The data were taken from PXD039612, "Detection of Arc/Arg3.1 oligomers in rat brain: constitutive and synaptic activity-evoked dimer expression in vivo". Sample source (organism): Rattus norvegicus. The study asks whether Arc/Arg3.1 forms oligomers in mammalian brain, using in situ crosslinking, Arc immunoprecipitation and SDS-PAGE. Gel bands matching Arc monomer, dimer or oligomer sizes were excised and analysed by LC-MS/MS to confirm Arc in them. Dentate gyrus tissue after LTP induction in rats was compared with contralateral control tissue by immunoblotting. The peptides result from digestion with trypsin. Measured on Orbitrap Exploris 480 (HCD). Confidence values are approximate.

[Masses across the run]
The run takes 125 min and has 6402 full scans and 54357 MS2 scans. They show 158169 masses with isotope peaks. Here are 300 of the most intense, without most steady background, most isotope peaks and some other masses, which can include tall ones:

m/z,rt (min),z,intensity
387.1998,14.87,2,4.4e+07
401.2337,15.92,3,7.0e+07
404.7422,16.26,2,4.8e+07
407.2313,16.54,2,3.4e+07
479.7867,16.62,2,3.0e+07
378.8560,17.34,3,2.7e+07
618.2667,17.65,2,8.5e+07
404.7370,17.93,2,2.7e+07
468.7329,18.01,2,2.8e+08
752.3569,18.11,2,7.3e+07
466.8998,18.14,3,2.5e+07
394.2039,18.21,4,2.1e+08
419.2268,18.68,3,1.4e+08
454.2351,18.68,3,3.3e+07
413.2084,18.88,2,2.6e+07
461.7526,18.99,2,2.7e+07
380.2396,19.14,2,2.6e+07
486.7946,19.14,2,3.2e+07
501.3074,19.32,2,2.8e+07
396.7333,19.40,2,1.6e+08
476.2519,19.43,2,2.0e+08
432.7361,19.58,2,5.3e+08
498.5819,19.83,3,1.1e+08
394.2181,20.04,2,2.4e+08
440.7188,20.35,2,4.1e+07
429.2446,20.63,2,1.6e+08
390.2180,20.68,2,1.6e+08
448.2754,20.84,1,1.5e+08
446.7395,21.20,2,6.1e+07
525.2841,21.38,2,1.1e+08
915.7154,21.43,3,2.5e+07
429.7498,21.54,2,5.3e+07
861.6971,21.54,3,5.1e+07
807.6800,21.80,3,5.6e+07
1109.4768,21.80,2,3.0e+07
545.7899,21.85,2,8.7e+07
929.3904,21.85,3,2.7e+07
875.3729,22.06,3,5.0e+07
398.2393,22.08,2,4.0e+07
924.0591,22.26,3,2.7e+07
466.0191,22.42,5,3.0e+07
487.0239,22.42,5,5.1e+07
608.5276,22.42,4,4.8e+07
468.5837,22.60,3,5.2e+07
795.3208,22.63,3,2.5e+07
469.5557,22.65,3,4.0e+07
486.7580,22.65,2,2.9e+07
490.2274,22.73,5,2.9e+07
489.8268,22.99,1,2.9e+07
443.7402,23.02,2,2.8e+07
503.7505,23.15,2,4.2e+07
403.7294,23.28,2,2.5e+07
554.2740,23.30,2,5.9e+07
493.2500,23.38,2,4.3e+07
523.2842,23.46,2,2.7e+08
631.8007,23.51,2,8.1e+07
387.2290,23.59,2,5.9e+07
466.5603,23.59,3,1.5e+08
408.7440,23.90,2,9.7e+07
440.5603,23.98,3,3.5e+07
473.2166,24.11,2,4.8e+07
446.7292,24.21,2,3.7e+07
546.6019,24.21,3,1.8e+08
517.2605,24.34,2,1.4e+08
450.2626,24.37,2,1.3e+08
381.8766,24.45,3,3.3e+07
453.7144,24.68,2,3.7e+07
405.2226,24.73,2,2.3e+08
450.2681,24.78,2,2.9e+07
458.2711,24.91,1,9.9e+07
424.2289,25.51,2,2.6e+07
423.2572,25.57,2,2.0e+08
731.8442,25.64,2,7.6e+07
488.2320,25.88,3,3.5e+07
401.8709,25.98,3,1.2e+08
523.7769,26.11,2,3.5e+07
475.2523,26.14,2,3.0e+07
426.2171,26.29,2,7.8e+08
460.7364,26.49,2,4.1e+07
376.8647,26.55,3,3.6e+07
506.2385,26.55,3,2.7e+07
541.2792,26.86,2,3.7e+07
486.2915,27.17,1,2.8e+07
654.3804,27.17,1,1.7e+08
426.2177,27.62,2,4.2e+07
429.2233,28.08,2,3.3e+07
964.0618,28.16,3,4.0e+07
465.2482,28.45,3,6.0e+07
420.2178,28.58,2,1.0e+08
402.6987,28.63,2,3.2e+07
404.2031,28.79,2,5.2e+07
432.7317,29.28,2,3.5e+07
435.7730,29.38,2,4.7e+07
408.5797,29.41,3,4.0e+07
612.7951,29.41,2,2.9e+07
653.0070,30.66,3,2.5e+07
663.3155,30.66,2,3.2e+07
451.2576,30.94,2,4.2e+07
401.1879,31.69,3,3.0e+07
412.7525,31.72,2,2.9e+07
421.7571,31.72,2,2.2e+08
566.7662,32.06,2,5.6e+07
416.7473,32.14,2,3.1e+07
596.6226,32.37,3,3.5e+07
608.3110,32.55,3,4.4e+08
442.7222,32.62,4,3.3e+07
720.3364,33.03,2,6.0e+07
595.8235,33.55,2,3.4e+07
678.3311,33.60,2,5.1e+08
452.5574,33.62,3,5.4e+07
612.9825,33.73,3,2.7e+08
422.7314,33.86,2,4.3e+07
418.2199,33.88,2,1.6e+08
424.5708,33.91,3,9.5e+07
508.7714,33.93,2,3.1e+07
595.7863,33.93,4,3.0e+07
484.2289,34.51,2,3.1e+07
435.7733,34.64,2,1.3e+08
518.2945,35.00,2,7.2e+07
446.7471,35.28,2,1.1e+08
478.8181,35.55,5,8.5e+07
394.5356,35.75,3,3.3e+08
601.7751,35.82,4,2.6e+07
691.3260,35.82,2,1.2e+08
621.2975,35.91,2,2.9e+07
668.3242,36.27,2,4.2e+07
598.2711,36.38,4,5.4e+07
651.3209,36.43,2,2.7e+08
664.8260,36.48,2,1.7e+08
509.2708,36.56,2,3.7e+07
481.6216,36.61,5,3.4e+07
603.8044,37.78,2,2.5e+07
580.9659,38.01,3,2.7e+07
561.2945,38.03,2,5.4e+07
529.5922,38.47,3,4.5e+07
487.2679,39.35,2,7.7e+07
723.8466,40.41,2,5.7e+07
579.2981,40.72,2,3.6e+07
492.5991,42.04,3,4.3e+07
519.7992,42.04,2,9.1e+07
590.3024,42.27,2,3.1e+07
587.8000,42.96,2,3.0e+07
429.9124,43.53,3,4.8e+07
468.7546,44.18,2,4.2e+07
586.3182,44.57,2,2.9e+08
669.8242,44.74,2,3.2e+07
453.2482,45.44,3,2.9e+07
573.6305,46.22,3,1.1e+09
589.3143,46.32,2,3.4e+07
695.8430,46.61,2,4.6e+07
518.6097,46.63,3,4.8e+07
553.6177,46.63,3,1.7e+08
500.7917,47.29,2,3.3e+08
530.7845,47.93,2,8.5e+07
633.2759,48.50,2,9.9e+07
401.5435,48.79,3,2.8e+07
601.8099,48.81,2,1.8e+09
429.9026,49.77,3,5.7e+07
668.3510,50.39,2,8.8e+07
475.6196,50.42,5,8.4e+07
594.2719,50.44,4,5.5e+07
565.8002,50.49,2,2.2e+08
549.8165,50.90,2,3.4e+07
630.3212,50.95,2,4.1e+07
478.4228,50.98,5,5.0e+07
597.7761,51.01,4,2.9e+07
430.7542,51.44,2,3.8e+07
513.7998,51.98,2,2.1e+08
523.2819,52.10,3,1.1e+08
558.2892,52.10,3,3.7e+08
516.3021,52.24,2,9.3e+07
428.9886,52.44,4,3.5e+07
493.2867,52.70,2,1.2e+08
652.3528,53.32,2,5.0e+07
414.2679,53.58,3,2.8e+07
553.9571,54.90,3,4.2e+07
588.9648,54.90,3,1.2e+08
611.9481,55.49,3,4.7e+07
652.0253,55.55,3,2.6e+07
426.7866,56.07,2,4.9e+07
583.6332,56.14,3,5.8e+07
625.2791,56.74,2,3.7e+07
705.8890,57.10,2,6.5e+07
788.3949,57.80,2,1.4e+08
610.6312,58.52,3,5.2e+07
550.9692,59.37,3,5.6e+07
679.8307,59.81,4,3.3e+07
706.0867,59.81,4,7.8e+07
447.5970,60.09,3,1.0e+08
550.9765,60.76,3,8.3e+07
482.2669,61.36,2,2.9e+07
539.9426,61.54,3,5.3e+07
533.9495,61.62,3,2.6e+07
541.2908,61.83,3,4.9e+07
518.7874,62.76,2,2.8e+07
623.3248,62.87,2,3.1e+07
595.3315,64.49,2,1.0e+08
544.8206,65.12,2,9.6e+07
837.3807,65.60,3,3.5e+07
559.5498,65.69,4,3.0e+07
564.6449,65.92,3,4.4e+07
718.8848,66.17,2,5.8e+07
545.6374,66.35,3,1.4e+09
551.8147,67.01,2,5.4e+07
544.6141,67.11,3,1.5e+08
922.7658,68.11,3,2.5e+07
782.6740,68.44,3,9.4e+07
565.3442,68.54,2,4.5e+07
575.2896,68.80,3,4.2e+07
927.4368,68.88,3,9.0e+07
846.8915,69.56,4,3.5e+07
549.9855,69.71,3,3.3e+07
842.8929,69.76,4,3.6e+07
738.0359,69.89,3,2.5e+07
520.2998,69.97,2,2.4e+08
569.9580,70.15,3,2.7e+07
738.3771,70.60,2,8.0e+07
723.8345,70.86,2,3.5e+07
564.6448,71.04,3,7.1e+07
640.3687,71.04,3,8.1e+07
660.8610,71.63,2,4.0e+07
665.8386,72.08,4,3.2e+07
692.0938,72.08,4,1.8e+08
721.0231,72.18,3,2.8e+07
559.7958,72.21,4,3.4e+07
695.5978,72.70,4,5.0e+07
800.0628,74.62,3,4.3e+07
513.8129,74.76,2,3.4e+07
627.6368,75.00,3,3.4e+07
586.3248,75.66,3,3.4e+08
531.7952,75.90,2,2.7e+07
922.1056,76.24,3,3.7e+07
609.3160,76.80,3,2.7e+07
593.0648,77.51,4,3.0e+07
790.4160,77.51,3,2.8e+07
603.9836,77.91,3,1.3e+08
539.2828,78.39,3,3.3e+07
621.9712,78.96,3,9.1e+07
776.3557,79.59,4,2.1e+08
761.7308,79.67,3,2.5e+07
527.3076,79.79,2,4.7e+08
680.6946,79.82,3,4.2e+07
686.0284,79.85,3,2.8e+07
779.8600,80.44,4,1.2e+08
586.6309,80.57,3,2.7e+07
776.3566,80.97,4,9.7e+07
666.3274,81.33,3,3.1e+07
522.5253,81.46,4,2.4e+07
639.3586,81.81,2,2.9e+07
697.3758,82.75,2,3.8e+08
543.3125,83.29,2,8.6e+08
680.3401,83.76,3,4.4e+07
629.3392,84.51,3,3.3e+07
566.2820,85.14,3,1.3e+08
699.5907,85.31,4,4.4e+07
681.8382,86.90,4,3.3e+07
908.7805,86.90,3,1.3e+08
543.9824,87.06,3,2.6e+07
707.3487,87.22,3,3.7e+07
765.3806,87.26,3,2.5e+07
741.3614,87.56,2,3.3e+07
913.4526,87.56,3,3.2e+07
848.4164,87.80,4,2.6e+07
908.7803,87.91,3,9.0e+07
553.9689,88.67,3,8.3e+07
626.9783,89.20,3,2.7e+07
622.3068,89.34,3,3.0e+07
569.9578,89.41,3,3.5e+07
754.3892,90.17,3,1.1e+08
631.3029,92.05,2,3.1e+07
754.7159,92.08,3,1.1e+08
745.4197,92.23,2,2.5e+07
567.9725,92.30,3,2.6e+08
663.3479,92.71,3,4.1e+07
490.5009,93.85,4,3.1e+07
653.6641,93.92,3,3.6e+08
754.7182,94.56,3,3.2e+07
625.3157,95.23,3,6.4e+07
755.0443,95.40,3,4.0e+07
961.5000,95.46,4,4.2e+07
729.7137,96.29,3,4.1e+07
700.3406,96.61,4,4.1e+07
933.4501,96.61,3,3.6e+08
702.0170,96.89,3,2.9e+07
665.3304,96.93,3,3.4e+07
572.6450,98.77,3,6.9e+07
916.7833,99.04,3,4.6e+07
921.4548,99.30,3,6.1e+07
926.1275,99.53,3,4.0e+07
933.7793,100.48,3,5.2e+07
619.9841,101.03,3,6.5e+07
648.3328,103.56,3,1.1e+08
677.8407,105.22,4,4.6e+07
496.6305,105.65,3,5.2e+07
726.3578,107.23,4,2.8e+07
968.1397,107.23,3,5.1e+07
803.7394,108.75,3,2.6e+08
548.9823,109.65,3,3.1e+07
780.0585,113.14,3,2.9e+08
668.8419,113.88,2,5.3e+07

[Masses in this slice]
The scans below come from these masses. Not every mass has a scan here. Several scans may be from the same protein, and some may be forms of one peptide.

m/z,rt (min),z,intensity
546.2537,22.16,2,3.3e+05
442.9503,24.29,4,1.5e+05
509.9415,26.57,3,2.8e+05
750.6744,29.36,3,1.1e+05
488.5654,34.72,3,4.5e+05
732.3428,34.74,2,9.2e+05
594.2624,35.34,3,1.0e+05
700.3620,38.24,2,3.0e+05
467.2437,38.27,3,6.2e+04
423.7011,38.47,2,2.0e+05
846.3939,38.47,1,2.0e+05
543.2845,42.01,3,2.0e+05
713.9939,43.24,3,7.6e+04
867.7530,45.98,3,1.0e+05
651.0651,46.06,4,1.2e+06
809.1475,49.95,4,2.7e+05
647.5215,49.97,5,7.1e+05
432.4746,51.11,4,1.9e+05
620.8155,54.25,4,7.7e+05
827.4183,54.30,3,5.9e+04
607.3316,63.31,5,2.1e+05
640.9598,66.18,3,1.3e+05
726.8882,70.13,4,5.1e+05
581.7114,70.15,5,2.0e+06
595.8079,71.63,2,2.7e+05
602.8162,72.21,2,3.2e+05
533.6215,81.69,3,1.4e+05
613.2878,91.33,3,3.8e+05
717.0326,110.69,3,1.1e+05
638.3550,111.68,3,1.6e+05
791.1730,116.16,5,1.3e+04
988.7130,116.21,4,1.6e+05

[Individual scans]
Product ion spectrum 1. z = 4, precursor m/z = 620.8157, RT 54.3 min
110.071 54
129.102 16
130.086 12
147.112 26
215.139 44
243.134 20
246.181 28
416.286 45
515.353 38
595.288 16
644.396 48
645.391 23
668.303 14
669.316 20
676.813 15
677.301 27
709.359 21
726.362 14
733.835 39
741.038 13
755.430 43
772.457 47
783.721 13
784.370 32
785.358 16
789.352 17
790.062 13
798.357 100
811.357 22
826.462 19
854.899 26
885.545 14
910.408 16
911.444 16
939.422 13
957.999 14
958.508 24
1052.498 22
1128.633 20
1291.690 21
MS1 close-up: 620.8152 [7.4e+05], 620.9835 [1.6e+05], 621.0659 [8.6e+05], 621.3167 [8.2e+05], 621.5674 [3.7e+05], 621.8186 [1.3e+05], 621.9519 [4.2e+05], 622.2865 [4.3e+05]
Fragment ions: y1 +K at 147.11; y2 +V at 246.18; y4 +GL at 416.29; y5 +V at 515.35; y6 +E at 644.40; y7 +Q at 772.46; y8 +L at 885.55; y10 +NE at 1128.63; y11 +Y at 1291.69; y18++ at 958.00; b2 +LE at 243.13; b8 at 811.36; b11 +VAA at 1052.50; b12++ +H at 595.29; b13++ +Y at 676.81; b14++ +N at 733.84; b15++ +E at 798.36; b16++ +L at 854.90; y1-H2O at 129.10; y1-NH3 at 130.09; y7-NH3 at 755.43; b15-H2O++ at 789.35; a2 at 215.14; imm(H) at 110.07; y18++ iso1 at 958.51
Putative IDs:
1) LEEGHSSAVAAHYNELQEVGLVK - firm, 99%
Source protein: mRNA cap guanine-N(7) methyltransferase (Rnmt, Q5U2U7)

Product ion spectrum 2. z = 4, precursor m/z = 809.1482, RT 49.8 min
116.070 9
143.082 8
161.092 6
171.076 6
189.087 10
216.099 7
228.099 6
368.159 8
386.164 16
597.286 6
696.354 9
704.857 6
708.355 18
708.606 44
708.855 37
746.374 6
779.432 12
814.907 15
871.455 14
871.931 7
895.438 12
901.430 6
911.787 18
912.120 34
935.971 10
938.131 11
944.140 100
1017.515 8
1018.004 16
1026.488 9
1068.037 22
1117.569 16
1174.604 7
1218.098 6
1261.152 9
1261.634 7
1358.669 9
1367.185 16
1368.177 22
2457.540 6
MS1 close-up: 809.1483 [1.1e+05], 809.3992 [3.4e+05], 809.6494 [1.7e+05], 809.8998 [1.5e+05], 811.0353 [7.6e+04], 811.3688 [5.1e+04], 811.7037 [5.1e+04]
Fragment ions: y7 at 779.43; y13++ at 746.37; y14++ +H at 814.91; y15++ +L at 871.46; y16++ +E at 935.97; y17++ +Y at 1017.52; y18++ +T at 1068.04; y19++ +V at 1117.57; y22++ +SSL at 1261.15; y24++ +PD at 1367.19; y24+++ at 911.79; y25+++ +P at 944.14; b2 +ST at 189.09; b17++ at 871.93; y24-NH3++ at 1358.67; b2-H2O at 171.08; b3-H2O at 228.10; b5-H2O at 386.16; a2 at 161.09; AA internal at 143.08; SQ internal at 216.10; PPDSSL internal at 597.29; y24+++ iso1 at 912.12
Putative IDs:
1) STGGTPPDSSLVTYELHSRPEQDKFSQAAK - good, 90%
Source protein: Dynactin subunit 2 (Dctn2, Q6AYH5)

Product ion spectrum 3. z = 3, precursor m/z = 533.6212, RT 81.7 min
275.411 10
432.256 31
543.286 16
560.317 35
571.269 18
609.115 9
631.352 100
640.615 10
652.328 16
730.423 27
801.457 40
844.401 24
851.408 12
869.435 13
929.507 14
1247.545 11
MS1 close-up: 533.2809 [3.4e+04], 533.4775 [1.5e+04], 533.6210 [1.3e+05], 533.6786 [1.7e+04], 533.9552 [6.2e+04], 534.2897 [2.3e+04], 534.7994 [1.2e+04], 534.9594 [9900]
Fragment ions: y4 at 432.26; y5 +Q at 560.32; y6 +A at 631.35; y7 +V at 730.42; y8 +A at 801.46; y9 +Q at 929.51; b5 at 571.27; b8 +VQA at 869.44; y5-NH3 at 543.29; b6-H2O at 652.33
Putative IDs:
1) ELAEQVQAVAQSLGR - firm, 99%
Source protein: RNA helicase (Ddx28, D4A7Q5)

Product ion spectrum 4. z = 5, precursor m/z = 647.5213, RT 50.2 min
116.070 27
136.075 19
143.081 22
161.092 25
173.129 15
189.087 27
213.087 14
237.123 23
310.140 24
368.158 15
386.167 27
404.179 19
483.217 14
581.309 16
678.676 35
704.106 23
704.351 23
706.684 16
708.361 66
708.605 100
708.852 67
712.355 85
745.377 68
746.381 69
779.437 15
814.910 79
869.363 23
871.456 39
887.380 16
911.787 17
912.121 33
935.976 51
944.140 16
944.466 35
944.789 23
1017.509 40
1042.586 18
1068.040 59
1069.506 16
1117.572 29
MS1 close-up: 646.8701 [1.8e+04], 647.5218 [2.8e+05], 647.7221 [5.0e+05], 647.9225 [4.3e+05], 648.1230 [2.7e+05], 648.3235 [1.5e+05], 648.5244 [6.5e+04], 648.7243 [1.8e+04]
Same neutral mass as scan 2, in a different charge state and at about the same time. Recurring here: that scan's y14++, y15++, y16++, y17++, y18++, y19++, y24+++ and y25+++.
Fragment ions: y7 at 779.44; y13++ at 746.38; y14++ +H at 814.91; y15++ +L at 871.46; y15+++ at 581.31; y16++ +E at 935.98; y17++ +Y at 1017.51; y17+++ at 678.68; y18++ +T at 1068.04; y18+++ at 712.36; y19++ +V at 1117.57; y19+++ at 745.38; y24+++ at 911.79; y25+++ +P at 944.14; b2 +ST at 189.09; b5 +GGT at 404.18; b10 at 887.38; b5-H2O at 386.17; b6-H2O at 483.22; b10-H2O at 869.36; a2 at 161.09; AA internal at 143.08; PD internal at 213.09; PPD internal at 310.14; imm(Y) at 136.08; y24+++ iso1 at 912.12
Putative IDs:
1) STGGTPPDSSLVTYELHSRPEQDKFSQAAK - good, 90%
Source protein: Dynactin subunit 2 (Dctn2, Q6AYH5)

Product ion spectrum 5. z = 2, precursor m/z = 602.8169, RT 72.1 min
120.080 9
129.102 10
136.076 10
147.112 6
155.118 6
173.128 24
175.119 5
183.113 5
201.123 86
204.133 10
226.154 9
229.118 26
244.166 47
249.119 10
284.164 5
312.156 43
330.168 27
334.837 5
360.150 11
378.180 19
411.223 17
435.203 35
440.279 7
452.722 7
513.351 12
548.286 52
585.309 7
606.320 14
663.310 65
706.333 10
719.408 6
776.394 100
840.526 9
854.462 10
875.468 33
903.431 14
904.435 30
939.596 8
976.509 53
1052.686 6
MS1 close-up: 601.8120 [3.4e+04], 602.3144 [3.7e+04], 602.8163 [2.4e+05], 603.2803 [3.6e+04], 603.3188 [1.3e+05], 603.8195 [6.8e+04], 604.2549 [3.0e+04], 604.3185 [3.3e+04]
Fragment ions: y1 +K at 147.11; y2 +G at 204.13; y3 +C(pam) at 378.18; y4 +G at 435.20; y5 +L at 548.29; y6 +D at 663.31; y7 +L at 776.39; y8 +V at 875.47; y9 +T at 976.51; b2 +DI at 229.12; b3 +T at 330.17; y1-H2O at 129.10; b3-H2O at 312.16; b4-H2O at 411.22; a2 at 201.12
Putative IDs:
1) DITVLDLGC(pam)GK - good, 90%
Source protein: mRNA cap guanine-N(7) methyltransferase (Rnmt, Q5U2U7)

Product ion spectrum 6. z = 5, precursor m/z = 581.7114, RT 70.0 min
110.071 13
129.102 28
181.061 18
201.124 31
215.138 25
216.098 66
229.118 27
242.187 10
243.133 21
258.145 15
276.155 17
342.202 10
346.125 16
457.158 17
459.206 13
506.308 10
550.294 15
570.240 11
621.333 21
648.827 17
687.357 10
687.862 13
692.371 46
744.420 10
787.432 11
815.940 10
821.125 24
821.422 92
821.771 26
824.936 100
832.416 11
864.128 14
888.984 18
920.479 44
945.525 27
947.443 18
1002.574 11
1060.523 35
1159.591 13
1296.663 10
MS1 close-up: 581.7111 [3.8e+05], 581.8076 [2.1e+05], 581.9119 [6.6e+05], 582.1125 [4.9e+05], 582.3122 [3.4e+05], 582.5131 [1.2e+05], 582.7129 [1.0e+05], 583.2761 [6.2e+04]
Fragment ions: y2 +EK at 276.16; y7 at 832.42; y8 +D at 947.44; y9 +I at 1060.52; y10 +V at 1159.59; y11 +H at 1296.66; y11++ at 648.83; y15++ at 824.94; y15+++ at 550.29; y16++ +K at 888.98; y17++ +L at 945.53; y20+++ +DLI at 744.42; y21+++ +E at 787.43; y23+++ +ET at 864.13; b2 +SQ at 216.10; y1-H2O at 129.10; y2-H2O at 258.15; VE-CO internal at 201.12; VE internal at 229.12; LK internal at 242.19; TED internal at 346.13; VETE internal at 459.21; imm(H) at 110.07
Putative IDs:
1) SQVETEDLILKPGVVHVIDIDRGDEK - firm, 99%
Source protein: Aquaporin-4 (Aqp4, P47863)
Another precursor seems to contribute: ELVEADLFAR (2+), giving b2 at 243.13; b3 at 342.20; y4 at 506.31; y5 at 621.33; y6 at 692.37; y8 at 920.48

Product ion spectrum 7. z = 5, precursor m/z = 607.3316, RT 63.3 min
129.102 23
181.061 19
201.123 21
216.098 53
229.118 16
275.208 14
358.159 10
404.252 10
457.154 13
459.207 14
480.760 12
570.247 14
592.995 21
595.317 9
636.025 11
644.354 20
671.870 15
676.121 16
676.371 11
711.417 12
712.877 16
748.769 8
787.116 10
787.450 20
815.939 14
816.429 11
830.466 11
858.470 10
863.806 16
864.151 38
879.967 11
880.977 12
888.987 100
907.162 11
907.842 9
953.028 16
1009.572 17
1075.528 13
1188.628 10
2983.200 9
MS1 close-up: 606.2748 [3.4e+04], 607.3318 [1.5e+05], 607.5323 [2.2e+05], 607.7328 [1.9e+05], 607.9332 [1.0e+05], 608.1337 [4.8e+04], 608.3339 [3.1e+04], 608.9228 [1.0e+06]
Compared with scan 6, this peptide measures about 128.10 Da heavier. Recurring here: scan 6's b2. Shifted by that mass, divided by the ion's charge: that scan's y2 to 404.25 (y3 here), y8 to 1075.53 (y9 here), y9 to 1188.63 (y10 here), y11++ to 712.88 (y12++ here), y15++ to 888.99 (y16++ here).
Fragment ions: y2 +KK at 275.21; y3 +E at 404.25; y8++ at 480.76; y9 +D at 1075.53; y10 +I at 1188.63; y11++ +V at 644.35; y12++ +H at 712.88; y16++ at 888.99; y16+++ at 593.00; y17++ +K at 953.03; y18++ +L at 1009.57; y20+++ +LI at 748.77; y21+++ +D at 787.12; y23+++ +TE at 863.81; b2 +SQ at 216.10; y1-H2O at 129.10; y16-H2O++ at 879.97; VE-CO internal at 201.12; VE internal at 229.12; EDL internal at 358.16; VETE internal at 459.21; y21+++ iso1 at 787.45
Putative IDs:
1) SQVETEDLILKPGVVHVIDIDRGDEKK - firm, 99%
Source protein: Aquaporin-4 (Aqp4, P47863)

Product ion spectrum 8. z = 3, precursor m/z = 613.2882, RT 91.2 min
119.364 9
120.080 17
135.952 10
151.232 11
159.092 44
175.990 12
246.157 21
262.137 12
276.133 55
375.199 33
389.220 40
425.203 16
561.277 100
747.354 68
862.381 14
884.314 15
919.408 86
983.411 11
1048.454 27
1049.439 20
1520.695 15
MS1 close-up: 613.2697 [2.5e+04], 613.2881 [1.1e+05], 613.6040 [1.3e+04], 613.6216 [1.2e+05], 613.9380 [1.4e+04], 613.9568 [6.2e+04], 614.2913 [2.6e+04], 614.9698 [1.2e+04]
Fragment ions: y2 +AR at 246.16; y3 +E at 375.20; y4 +W at 561.28; y5 +W at 747.35; y6 +D at 862.38; y7 +G at 919.41; y8 +E at 1048.45; b2 +FQ at 276.13; b3 +I at 389.22; imm(F) at 120.08; imm(W) at 159.09
Putative IDs:
1) FQILNSSEGDWWEAR - firm, 99%
Source protein: Tyrosine-protein kinase Fyn (Fyn, Q62844)

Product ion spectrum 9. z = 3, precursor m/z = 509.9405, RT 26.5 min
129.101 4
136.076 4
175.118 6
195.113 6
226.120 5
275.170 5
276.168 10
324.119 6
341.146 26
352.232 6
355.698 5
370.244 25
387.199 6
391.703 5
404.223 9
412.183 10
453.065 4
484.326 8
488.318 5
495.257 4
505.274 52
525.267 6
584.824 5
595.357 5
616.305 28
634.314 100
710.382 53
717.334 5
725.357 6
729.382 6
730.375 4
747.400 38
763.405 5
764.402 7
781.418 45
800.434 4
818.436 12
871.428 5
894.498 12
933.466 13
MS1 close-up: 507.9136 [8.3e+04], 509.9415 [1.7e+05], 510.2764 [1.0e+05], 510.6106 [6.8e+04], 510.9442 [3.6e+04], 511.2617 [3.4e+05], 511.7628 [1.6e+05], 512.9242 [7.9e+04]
Fragment ions: y1 +R at 175.12; y2 +T at 276.17; y3 +Q at 404.22; y4 +T at 505.27; y5 +E at 634.31; y6 +L at 747.40; y7 +A at 818.44; y8 +D at 933.47; b3 +KLQ at 370.24; b5 +PQ at 595.36; b6 +D at 710.38; b6++ at 355.70; b7 +A at 781.42; b8 +L at 894.50; y3-NH3 at 387.20; y5-H2O at 616.31; y6-H2O at 729.38; y6-NH3 at 730.38; y7-H2O at 800.43; b3-H2O at 352.23; b7-H2O at 763.41; b7-NH3 at 764.40; QP internal at 226.12; PQD internal at 341.15; PQDA internal at 412.18; PQDAL internal at 525.27
Putative IDs:
1) KLQPQDALETQTR - firm, 99%
Source protein: mRNA cap guanine-N(7) methyltransferase (Rnmt, Q5U2U7)

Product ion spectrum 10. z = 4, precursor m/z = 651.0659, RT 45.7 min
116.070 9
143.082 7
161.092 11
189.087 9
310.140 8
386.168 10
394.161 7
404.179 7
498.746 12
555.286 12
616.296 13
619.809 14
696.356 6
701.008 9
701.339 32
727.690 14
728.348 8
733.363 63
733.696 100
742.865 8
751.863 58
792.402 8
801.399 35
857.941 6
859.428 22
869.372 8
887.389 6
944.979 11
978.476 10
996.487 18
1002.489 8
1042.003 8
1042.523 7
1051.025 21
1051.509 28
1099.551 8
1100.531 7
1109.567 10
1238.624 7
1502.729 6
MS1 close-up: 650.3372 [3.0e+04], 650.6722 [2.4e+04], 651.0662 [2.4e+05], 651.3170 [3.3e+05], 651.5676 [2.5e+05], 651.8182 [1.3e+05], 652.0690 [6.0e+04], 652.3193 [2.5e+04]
Relative to scan 2, the neutral mass is about 632.33 Da lighter. Shared peaks include that scan's b2. Moved by the same mass, divided by the ion's charge: that scan's y14++ to 498.75 (y8++ here), y15++ to 555.29 (y9++ here), y16++ to 619.81 (y10++ here), y17++ to 701.34 (y11++ here), y18++ to 751.86 (y12++ here).
Fragment ions: y5 at 616.30; y7 +SR at 859.43; y8 +H at 996.49; y8++ at 498.75; y9 +L at 1109.57; y9++ at 555.29; y10 +E at 1238.62; y10++ at 619.81; y11++ +Y at 701.34; y12 +T at 1502.73; y12++ at 751.86; y13++ +V at 801.40; y14++ +L at 857.94; y16++ +SS at 944.98; y17++ +D at 1002.49; y18++ +P at 1051.03; y18+++ at 701.01; y19++ +P at 1099.55; y19+++ at 733.36; b2 +ST at 189.09; b5 +GGT at 404.18; b10 at 887.39; b20++ at 1042.00; y8-H2O at 978.48; y12-H2O++ at 742.87; y13-H2O++ at 792.40; b5-H2O at 386.17; b10-H2O at 869.37; a2 at 161.09; PPD internal at 310.14; TYE internal at 394.16; y19+++ iso1 at 733.70
Putative IDs:
1) STGGTPPDSSLVTYELHSRPEQDK - firm, 99%
Source protein: Dynactin subunit 2 (Dctn2, Q6AYH5)

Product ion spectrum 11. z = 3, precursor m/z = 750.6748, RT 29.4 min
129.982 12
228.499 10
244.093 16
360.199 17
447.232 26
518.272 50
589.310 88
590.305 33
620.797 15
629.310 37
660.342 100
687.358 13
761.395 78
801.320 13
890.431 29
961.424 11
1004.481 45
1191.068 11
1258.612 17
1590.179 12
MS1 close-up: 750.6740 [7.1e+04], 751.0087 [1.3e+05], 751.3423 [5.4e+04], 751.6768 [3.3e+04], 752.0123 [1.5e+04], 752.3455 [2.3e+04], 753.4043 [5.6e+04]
Fragment ions: y3 +GQR at 360.20; y4 +S at 447.23; y5 +A at 518.27; y6 +A at 589.31; y7 +A at 660.34; y8 +T at 761.40; y9 +E at 890.43; y10 +N at 1004.48; y13++ +PGV at 629.31; y13-NH3++ at 620.80; b8-H2O at 801.32; NE internal at 244.09
Putative IDs:
1) ASVDSETESSPGVNETAAASGQR - good, 90%
Source protein: mRNA cap guanine-N(7) methyltransferase (Rnmt, Q5U2U7)

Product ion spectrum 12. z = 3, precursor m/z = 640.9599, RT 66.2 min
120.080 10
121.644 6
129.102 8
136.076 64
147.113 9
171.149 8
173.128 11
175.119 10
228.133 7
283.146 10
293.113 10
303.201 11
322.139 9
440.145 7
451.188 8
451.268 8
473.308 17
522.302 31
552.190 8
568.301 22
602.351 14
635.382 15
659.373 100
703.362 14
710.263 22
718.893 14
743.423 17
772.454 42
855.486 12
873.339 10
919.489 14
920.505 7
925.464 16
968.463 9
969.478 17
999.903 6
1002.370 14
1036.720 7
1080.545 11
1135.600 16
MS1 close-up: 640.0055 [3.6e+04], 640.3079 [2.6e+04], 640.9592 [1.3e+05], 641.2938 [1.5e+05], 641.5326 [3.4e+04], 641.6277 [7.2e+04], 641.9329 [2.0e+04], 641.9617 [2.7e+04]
Fragment ions: y1 +K at 147.11; y3 +GV at 303.20; y5 +GL at 473.31; y6 +E at 602.35; y7 +G at 659.37; y8 +L at 772.45; y9 +M(ox) at 919.49; b3 +TGY at 322.14; b4 +E at 451.19; b7 +SGD at 710.26; b8 +Y at 873.34; b9 +E at 1002.37; y1-H2O at 129.10; GLG internal at 228.13; YE internal at 293.11; YEM(ox) internal at 440.15; imm(Y) at 136.08
Putative IDs:
1) TGYESGDYEM(ox)LGEGLGVK - good, 90%
Source protein: Dynactin subunit 2 (Dctn2, Q6AYH5)

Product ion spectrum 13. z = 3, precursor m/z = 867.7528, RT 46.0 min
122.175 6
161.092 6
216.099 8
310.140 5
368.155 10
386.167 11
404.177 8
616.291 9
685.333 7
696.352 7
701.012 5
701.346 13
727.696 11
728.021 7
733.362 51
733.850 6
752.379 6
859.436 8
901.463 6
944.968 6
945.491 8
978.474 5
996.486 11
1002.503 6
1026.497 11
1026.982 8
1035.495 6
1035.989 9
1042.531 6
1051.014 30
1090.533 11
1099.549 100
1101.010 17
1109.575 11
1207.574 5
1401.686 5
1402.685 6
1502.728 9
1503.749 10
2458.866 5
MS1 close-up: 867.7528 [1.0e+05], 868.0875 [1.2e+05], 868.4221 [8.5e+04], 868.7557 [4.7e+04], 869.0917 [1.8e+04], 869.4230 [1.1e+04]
Same neutral mass as scan 10, at another charge and at about the same time. Recurring here: scan 10's y8, y9, y11++, y12, y16++, y17++, y18++ and y19++.
Fragment ions: y5 at 616.29; y7 +SR at 859.44; y8 +H at 996.49; y9 +L at 1109.58; y11 +YE at 1401.69; y11++ at 701.35; y12 +T at 1502.73; y15++ +SLV at 901.46; y16++ +S at 944.97; y17++ +D at 1002.50; y18++ +P at 1051.01; y19++ +P at 1099.55; b5 at 404.18; y8-H2O at 978.47; y19-H2O++ at 1090.53; b5-H2O at 386.17; a2 at 161.09; TGG internal at 216.10; PPD internal at 310.14; y11 iso1 at 1402.69
Putative IDs:
1) STGGTPPDSSLVTYELHSRPEQDK - good, 90%
Source protein: Dynactin subunit 2 (Dctn2, Q6AYH5)

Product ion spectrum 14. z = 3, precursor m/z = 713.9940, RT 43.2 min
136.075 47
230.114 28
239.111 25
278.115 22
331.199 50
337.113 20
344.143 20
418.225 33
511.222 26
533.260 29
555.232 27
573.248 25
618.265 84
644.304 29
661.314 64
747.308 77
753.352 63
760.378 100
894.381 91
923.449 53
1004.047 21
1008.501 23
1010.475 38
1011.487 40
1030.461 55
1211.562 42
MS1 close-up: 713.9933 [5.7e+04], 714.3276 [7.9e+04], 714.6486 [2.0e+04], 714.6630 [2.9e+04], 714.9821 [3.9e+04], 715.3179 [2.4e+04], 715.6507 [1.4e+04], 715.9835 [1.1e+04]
Fragment ions: y3 +PSK at 331.20; y4 +S at 418.23; y5 +D at 533.26; y6 +Q at 661.31; y7 +V at 760.38; y8 +Y at 923.45; y9 +S at 1010.48; y11 +NS at 1211.56; b2 +TQ at 230.11; b5 +DDL at 573.25; b5-H2O at 555.23; DDL internal at 344.14; imm(Y) at 136.08; y9 iso1 at 1011.49
Putative IDs:
1) TQDDLVEQNSSYVQDSPSK - firm, 99%
Source protein: mRNA cap guanine-N(7) methyltransferase (Rnmt, Q5U2U7)

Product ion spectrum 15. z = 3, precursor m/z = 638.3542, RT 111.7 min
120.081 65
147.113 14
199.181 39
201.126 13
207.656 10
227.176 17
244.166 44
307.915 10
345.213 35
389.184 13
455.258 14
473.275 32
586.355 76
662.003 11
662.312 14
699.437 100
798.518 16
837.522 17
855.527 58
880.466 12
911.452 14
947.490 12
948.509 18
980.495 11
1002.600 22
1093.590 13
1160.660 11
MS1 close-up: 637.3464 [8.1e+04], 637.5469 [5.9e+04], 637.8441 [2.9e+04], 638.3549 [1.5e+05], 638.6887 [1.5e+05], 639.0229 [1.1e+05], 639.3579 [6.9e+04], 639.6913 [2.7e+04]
Fragment ions: y1 +K at 147.11; y2 +P at 244.17; y3 +T at 345.21; y4 +Q at 473.28; y5 +L at 586.36; y6 +I at 699.44; y7 +V at 798.52; y8 +G at 855.53; y9 +F at 1002.60; y11 +SA at 1160.66; b2 +LL at 227.18; b8 at 911.45; y4-H2O at 455.26; y8-H2O at 837.52; a2 at 199.18; imm(F) at 120.08
Putative IDs:
1) LLYDTFSAFGVILQTPK - firm, 99%
Source protein: Splicing factor 3B subunit 4 (Sf3b4, Q6AYL5)

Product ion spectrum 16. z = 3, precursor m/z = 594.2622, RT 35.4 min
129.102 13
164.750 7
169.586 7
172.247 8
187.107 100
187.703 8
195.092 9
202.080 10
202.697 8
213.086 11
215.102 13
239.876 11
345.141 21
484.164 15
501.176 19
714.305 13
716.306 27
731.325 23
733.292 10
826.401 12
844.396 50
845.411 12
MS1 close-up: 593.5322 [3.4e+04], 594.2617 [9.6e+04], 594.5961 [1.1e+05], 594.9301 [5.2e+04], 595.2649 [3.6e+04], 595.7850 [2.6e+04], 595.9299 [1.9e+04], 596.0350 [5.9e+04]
Fragment ions: y7 at 845.41; b2 +VS at 187.11; y1-H2O at 129.10; SQE internal at 345.14; NC(cam)PE internal at 501.18
Putative IDs:
1) VSQESEM(ox)EVVNC(cam)PEK - tentative, 60%
2) none of these - tentative, 40%
Source protein: T-cell surface antigen CD2 (Cd2, P08921), if the peptide is right

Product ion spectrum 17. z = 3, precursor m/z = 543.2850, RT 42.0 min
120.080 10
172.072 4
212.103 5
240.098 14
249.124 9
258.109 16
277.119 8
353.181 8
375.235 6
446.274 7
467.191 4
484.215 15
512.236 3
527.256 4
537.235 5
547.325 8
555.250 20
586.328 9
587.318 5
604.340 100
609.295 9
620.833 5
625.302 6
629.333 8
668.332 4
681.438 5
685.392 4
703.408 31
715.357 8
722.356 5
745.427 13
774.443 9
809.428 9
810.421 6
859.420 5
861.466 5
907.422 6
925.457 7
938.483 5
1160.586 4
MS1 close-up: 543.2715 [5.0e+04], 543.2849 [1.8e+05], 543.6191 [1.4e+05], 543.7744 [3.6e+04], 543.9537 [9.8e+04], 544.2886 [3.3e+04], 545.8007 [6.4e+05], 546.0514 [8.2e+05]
Fragment ions: y3 +SIR at 375.24; y4 +A at 446.27; y5 +T at 547.33; y6 +G at 604.34; y7 +V at 703.41; y8 +A at 774.44; y13 at 1160.59; y14++ +P at 629.33; b2 +EQ at 258.11; y6-H2O at 586.33; y6-NH3 at 587.32; y7-H2O at 685.39; b2-H2O at 240.10; b3-H2O at 353.18; b8-H2O at 722.36; b10-H2O at 907.42; GN internal at 172.07; PGG internal at 212.10; PGGTGN internal at 484.22
Putative IDs:
1) EQLPGGTGNAVGTASIR - firm, 99%
Source protein: Gamma-aminobutyric acid receptor subunit alpha-5 (Gabra5, P19969)

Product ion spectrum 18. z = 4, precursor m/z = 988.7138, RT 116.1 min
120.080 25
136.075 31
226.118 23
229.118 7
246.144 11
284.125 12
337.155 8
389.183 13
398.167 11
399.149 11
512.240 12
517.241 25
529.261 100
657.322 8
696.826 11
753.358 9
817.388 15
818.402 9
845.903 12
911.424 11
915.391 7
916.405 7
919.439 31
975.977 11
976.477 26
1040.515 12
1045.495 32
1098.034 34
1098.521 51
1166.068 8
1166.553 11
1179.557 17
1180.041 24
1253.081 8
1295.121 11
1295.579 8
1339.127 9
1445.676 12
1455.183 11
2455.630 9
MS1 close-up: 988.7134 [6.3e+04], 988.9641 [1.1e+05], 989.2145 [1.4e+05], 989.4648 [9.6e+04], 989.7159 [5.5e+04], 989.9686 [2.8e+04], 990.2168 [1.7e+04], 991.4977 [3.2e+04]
Fragment ions: y2 +NL at 246.14; y5 +PGE at 529.26; y6 +Q at 657.32; y9 +PQY at 1045.50; b11++ at 696.83; b12++ +L at 753.36; b13++ +Q at 817.39; b14++ +G at 845.90; b15++ +F at 919.44; b16++ +L at 975.98; b17++ +E at 1040.52; b18++ +D at 1098.03; b19++ +Y at 1179.56; b20++ +F at 1253.08; b22++ +TA at 1339.13; y2-NH3 at 229.12; y5-NH3 at 512.24; b2-H2O at 226.12; b24-NH3++ at 1445.68; PGE internal at 284.13; PQY internal at 389.18; PGEN internal at 398.17; PQYQ internal at 517.24; imm(F) at 120.08; imm(Y) at 136.08
Putative IDs:
1) KDPEERPTFEYLQGFLEDYFTATEPQYQPGENL - good, 90%
Source protein: Tyrosine-protein kinase Fyn (Fyn, Q62844)

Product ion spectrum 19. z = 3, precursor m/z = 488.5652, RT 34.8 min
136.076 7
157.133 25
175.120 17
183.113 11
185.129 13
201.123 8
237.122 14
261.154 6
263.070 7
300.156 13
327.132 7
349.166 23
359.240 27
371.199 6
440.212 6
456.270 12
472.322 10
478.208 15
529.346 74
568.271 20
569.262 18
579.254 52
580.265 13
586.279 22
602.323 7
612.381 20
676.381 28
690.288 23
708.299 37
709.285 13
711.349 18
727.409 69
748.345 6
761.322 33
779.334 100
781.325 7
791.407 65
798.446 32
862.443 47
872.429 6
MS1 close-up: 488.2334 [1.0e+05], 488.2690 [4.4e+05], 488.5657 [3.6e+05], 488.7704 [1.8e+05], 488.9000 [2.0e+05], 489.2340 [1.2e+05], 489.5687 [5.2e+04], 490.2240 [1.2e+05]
Fragment ions: y1 +R at 175.12; y2 +C(pam) at 349.17; y3 +E at 478.21; y4 +T at 579.25; y5 +E at 708.30; y6 +A at 779.33; b4 at 371.20; b6 +NT at 586.28; y5-H2O at 690.29; y6-H2O at 761.32; b6-H2O at 568.27; b6-NH3 at 569.26; GLE internal at 300.16
Putative IDs:
1) AGLENTVAETEC(pam)R - good, 90%

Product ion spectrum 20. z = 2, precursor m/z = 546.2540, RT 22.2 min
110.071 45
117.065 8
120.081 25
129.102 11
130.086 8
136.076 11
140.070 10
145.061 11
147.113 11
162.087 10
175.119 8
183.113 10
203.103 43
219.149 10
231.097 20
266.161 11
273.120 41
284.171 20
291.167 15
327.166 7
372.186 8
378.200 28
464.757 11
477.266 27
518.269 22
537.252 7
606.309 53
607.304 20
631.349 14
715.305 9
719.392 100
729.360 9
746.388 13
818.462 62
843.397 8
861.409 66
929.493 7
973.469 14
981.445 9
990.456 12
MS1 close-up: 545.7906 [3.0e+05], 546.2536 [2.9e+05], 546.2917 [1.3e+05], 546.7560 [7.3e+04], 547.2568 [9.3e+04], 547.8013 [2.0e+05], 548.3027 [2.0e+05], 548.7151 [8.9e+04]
Fragment ions: y1 +K at 147.11; y2 +H at 284.17; y4 +SF at 518.27; y5 +L at 631.35; y6 +D at 746.39; y7 +D at 861.41; y8 +E at 990.46; b2 +TE at 231.10; y1-H2O at 129.10; y1-NH3 at 130.09; y2-H2O at 266.16; y6-NH3 at 729.36; y7-H2O at 843.40; a2 at 203.10; parent-H2O++ at 537.25; imm(H) at 110.07; imm(F) at 120.08
Putative IDs:
1) TEDDLSFHK - firm, 99%
Source protein: Tyrosine-protein kinase Fyn (Fyn, Q62844)
Another precursor seems to contribute: SGQVLEVSGSK (2+), giving b2 at 145.06; b3 at 273.12; y3 at 291.17; b4 at 372.19; y4 at 378.20; y5 at 477.27; y6 at 606.31; y7 at 719.39; y8 at 818.46

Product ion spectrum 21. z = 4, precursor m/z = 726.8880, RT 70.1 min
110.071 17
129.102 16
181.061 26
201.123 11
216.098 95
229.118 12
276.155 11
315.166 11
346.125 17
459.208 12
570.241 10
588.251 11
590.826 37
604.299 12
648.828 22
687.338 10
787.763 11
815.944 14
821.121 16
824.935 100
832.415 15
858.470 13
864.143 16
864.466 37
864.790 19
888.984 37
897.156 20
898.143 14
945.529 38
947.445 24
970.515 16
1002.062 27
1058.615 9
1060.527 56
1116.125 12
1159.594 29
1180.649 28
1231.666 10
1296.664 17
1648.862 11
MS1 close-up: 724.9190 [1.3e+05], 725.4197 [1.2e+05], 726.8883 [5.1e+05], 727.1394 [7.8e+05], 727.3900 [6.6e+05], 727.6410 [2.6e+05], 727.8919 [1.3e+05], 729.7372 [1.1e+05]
The same neutral mass as scan 6, at another charge and at about the same time. The peaks in common include scan 6's y8, y9, y10, y11, y11++, y15++, y16++ and y17++.
Fragment ions: y2 +EK at 276.16; y5 +RGD at 604.30; y7 +ID at 832.42; y8 +D at 947.45; y9 +I at 1060.53; y10 +V at 1159.59; y11 +H at 1296.66; y11++ at 648.83; y15 at 1648.86; y15++ at 824.94; y16++ +K at 888.98; y17++ +L at 945.53; y18++ +I at 1002.06; y19++ +L at 1058.62; y20++ +D at 1116.13; y21++ +E at 1180.65; y22+++ +T at 821.12; y24+++ +VE at 897.16; b2 +SQ at 216.10; b3 +V at 315.17; y1-H2O at 129.10; b16-H2O++ at 864.47; VE-CO internal at 201.12; VE internal at 229.12; TED internal at 346.13; VETE internal at 459.21; imm(H) at 110.07
Putative IDs:
1) SQVETEDLILKPGVVHVIDIDRGDEK - firm, 99%
Source protein: Aquaporin-4 (Aqp4, P47863)

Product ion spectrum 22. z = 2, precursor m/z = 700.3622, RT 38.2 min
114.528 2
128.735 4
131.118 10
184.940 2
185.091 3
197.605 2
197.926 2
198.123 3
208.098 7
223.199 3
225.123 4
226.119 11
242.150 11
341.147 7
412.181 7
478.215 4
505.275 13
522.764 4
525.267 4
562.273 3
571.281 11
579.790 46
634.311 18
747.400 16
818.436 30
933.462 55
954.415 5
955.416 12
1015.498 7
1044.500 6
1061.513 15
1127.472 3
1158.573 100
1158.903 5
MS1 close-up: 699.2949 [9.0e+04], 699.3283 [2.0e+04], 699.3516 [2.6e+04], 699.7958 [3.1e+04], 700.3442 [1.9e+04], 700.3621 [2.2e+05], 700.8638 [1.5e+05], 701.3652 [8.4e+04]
Compared with scan 9, this peptide measures about 128.09 Da lighter. Recurring here: scan 9's y4, y5, y6, y7 and y8. Shifted by that mass: scan 9's b3 to 242.15 (b2 here).
Fragment ions: y4 at 505.28; y5 +E at 634.31; y6 +L at 747.40; y7 +A at 818.44; y8 +D at 933.46; y9 +Q at 1061.51; y10 +P at 1158.57; y10++ at 579.79; b2 +LQ at 242.15; y9-NH3 at 1044.50; y10-NH3++ at 571.28; b2-NH3 at 225.12; QP-CO internal at 198.12; QP internal at 226.12; PQD internal at 341.15; PQDA internal at 412.18; PQDAL internal at 525.27
Putative IDs:
1) LQPQDALETQTR - firm, 99%
Source protein: mRNA cap guanine-N(7) methyltransferase (Rnmt, Q5U2U7)

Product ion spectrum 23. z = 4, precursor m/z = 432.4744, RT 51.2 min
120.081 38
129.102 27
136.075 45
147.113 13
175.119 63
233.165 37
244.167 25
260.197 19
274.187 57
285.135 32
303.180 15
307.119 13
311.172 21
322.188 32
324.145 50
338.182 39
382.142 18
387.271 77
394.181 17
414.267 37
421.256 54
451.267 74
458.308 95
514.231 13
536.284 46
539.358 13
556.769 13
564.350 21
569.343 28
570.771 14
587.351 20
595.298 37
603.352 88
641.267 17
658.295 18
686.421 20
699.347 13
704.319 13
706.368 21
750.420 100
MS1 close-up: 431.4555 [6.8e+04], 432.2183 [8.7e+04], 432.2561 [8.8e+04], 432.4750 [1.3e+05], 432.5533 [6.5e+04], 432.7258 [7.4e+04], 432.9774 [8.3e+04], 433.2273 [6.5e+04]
Fragment ions: y1 +R at 175.12; y2 +V at 274.19; y3 +L at 387.27; y4 +A at 458.31; y5 +E at 587.35; b2 +WH at 324.15; b5 +EST at 641.27; b8++ +KEE at 514.23; b9++ +L at 570.77; y5-H2O at 569.34
Putative IDs:
1) WHESTKEELEALVR - firm, 99%
Source protein: Dihydropyrimidinase-related protein 4 (Dpysl4, Q62951)

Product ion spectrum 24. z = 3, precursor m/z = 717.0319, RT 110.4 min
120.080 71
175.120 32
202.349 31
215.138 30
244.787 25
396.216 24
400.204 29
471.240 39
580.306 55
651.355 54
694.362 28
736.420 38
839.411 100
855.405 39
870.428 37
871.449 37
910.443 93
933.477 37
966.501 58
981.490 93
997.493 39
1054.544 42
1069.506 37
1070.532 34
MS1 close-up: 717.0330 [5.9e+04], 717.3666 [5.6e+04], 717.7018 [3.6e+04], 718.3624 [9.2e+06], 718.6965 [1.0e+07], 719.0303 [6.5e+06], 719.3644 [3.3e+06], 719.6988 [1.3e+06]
Fragment ions: y1 +R at 175.12; y4 +YIE at 580.31; y5 +A at 651.36; y7 +GM at 839.41; y8 +A at 910.44; y9 +A at 981.49; b8 at 870.43
Putative IDs:
1) LPNLVDM(ox)AAQVAAGMAYIER - good, 90%
Source protein: Tyrosine-protein kinase Fyn (Fyn, Q62844)

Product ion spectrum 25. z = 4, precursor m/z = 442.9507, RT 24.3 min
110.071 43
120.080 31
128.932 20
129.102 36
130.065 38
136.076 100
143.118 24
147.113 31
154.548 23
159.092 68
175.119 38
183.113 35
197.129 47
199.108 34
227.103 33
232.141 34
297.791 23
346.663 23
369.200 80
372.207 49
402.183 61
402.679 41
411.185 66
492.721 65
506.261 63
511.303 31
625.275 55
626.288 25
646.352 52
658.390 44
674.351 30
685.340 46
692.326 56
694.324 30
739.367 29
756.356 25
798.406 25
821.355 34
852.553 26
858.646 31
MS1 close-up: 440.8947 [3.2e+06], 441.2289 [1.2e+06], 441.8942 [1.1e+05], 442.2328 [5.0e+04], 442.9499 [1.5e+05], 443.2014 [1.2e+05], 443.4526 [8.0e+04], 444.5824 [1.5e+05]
Fragment ions: y1 +R at 175.12; y2 +G at 232.14; y3 +H at 369.20; y4 +H at 506.26; y6 +GE at 692.33; y6++ at 346.66; y7 +E at 821.36; y7++ at 411.19; y8++ +Y at 492.72; y7-H2O++ at 402.18; y7-NH3++ at 402.68; imm(H) at 110.07; imm(Y) at 136.08; imm(W) at 159.09
Putative IDs:
1) QIDQNWYEGEHHGR - firm, 99%
Source protein: RCG57450 (rCG_57450, A6JH59)

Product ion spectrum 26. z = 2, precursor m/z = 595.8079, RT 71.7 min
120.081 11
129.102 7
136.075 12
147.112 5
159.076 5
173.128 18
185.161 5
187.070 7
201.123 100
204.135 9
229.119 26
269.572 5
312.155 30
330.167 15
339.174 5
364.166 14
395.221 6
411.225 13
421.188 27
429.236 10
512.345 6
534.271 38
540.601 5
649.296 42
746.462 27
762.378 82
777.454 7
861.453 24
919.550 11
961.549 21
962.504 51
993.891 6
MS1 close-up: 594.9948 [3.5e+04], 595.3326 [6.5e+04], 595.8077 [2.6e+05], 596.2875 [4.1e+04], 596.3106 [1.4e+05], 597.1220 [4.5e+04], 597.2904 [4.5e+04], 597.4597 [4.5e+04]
Relative to scan 5, this peptide measures about 14.02 Da lighter. Recurring here: scan 5's b2, b3, y1 and y2. Moved by the same mass: that scan's y3 to 364.17, y4 to 421.19, y5 to 534.27, y6 to 649.30, y7 to 762.38.
Fragment ions: y1 +K at 147.11; y2 +G at 204.14; y3 +C(cam) at 364.17; y4 +G at 421.19; y5 +L at 534.27; y6 +D at 649.30; y7 +L at 762.38; y8 +V at 861.45; y9 +T at 962.50; b2 +DI at 229.12; b3 +T at 330.17; b4 +V at 429.24; y1-H2O at 129.10; b3-H2O at 312.16; b4-H2O at 411.23; a2 at 201.12
Putative IDs:
1) DITVLDLGC(cam)GK - firm, 99%
Source protein: mRNA cap guanine-N(7) methyltransferase (Rnmt, Q5U2U7)

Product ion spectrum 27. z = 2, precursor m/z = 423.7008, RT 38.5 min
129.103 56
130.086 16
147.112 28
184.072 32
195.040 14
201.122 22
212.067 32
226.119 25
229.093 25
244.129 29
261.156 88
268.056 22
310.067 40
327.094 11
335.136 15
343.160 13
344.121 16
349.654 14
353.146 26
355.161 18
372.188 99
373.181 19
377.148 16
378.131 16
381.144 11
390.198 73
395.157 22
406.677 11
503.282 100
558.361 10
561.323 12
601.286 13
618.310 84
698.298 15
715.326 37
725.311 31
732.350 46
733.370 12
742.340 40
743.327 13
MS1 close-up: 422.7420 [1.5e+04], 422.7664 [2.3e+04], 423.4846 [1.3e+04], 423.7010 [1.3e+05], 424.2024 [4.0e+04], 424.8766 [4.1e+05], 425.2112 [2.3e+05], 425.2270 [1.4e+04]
Fragment ions: y1 +K at 147.11; y4 +VEQ at 503.28; y5 +D at 618.31; y6 +N at 732.35; b2 +NN at 229.09; b3 +D at 344.12; y1-H2O at 129.10; y1-NH3 at 130.09; y5-NH3 at 601.29; y6-NH3 at 715.33; b2-NH3 at 212.07; b3-NH3 at 327.09
Putative IDs:
1) NNDVEQK - firm, 98%
Source protein: Glutamate receptor ionotropic, kainate 1 (Grik1, P22756)

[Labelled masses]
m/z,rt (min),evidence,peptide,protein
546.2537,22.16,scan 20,TEDDLSFHK,Fyn
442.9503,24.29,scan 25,QIDQNWYEGEHHGR,RCG57450 (A6JH59)
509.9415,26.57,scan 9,KLQPQDALETQTR,Rnmt
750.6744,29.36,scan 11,ASVDSETESSPGVNETAAASGQR,Rnmt
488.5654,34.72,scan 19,AGLENTVAETEC(pam)R,-
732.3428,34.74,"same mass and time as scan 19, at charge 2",AGLENTVAETEC(pam)R,-
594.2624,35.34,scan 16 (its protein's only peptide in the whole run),VSQESEM(ox)EVVNC(cam)PEK (uncertain),"Cd2, if the peptide is right (rests on one peptide)"
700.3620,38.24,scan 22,LQPQDALETQTR,Rnmt
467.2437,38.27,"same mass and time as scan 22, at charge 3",LQPQDALETQTR,Rnmt
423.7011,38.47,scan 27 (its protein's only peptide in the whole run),NNDVEQK,Grik1 (rests on one peptide)
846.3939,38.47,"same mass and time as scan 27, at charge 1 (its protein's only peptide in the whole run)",NNDVEQK,Grik1 (rests on one peptide)
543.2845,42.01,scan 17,EQLPGGTGNAVGTASIR,Gabra5
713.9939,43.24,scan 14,TQDDLVEQNSSYVQDSPSK,Rnmt
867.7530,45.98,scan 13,STGGTPPDSSLVTYELHSRPEQDK,Dctn2
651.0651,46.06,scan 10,STGGTPPDSSLVTYELHSRPEQDK,Dctn2
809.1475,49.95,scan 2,STGGTPPDSSLVTYELHSRPEQDKFSQAAK,Dctn2
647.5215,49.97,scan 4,STGGTPPDSSLVTYELHSRPEQDKFSQAAK,Dctn2
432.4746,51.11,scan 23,WHESTKEELEALVR,Dpysl4
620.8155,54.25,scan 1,LEEGHSSAVAAHYNELQEVGLVK,Rnmt
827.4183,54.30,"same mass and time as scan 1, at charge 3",LEEGHSSAVAAHYNELQEVGLVK,Rnmt
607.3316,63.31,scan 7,SQVETEDLILKPGVVHVIDIDRGDEKK,Aqp4
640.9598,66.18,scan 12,TGYESGDYEM(ox)LGEGLGVK,Dctn2
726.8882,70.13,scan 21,SQVETEDLILKPGVVHVIDIDRGDEK,Aqp4
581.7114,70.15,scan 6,SQVETEDLILKPGVVHVIDIDRGDEK,Aqp4
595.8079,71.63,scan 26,DITVLDLGC(cam)GK,Rnmt
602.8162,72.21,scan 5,DITVLDLGC(pam)GK,Rnmt
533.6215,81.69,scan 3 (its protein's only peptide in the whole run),ELAEQVQAVAQSLGR,Ddx28 (rests on one peptide)
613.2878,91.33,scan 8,FQILNSSEGDWWEAR,Fyn
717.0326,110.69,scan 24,LPNLVDM(ox)AAQVAAGMAYIER,Fyn
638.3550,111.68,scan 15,LLYDTFSAFGVILQTPK,Sf3b4
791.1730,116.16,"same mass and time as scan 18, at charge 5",KDPEERPTFEYLQGFLEDYFTATEPQYQPGENL,Fyn
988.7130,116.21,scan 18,KDPEERPTFEYLQGFLEDYFTATEPQYQPGENL,Fyn

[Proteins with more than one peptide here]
- Scans 1, 5, 9, 11, 14, 22 and 26: 6 peptides of mRNA cap guanine-N(7) methyltransferase (Rnmt, Q5U2U7). These scans cover residues 7-29, 43-61, 109-121, 126-148 and 183-193 of its 461 residues.
- Scans 2, 4, 10, 12 and 13: 3 peptides of Dynactin subunit 2 (Dctn2, Q6AYH5). These scans cover residues 79-96 and 195-224 of its 402 residues.
- Scans 6, 7 and 21: 2 peptides of Aquaporin-4 (Aqp4, P47863). These scans cover residues 285-311 of its 323 residues.
- Scans 8, 18, 20 and 24: 4 peptides of Tyrosine-protein kinase Fyn (Fyn, Q62844). These scans cover residues 97-105, 109-123, 364-383 and 505-537 of its 537 residues.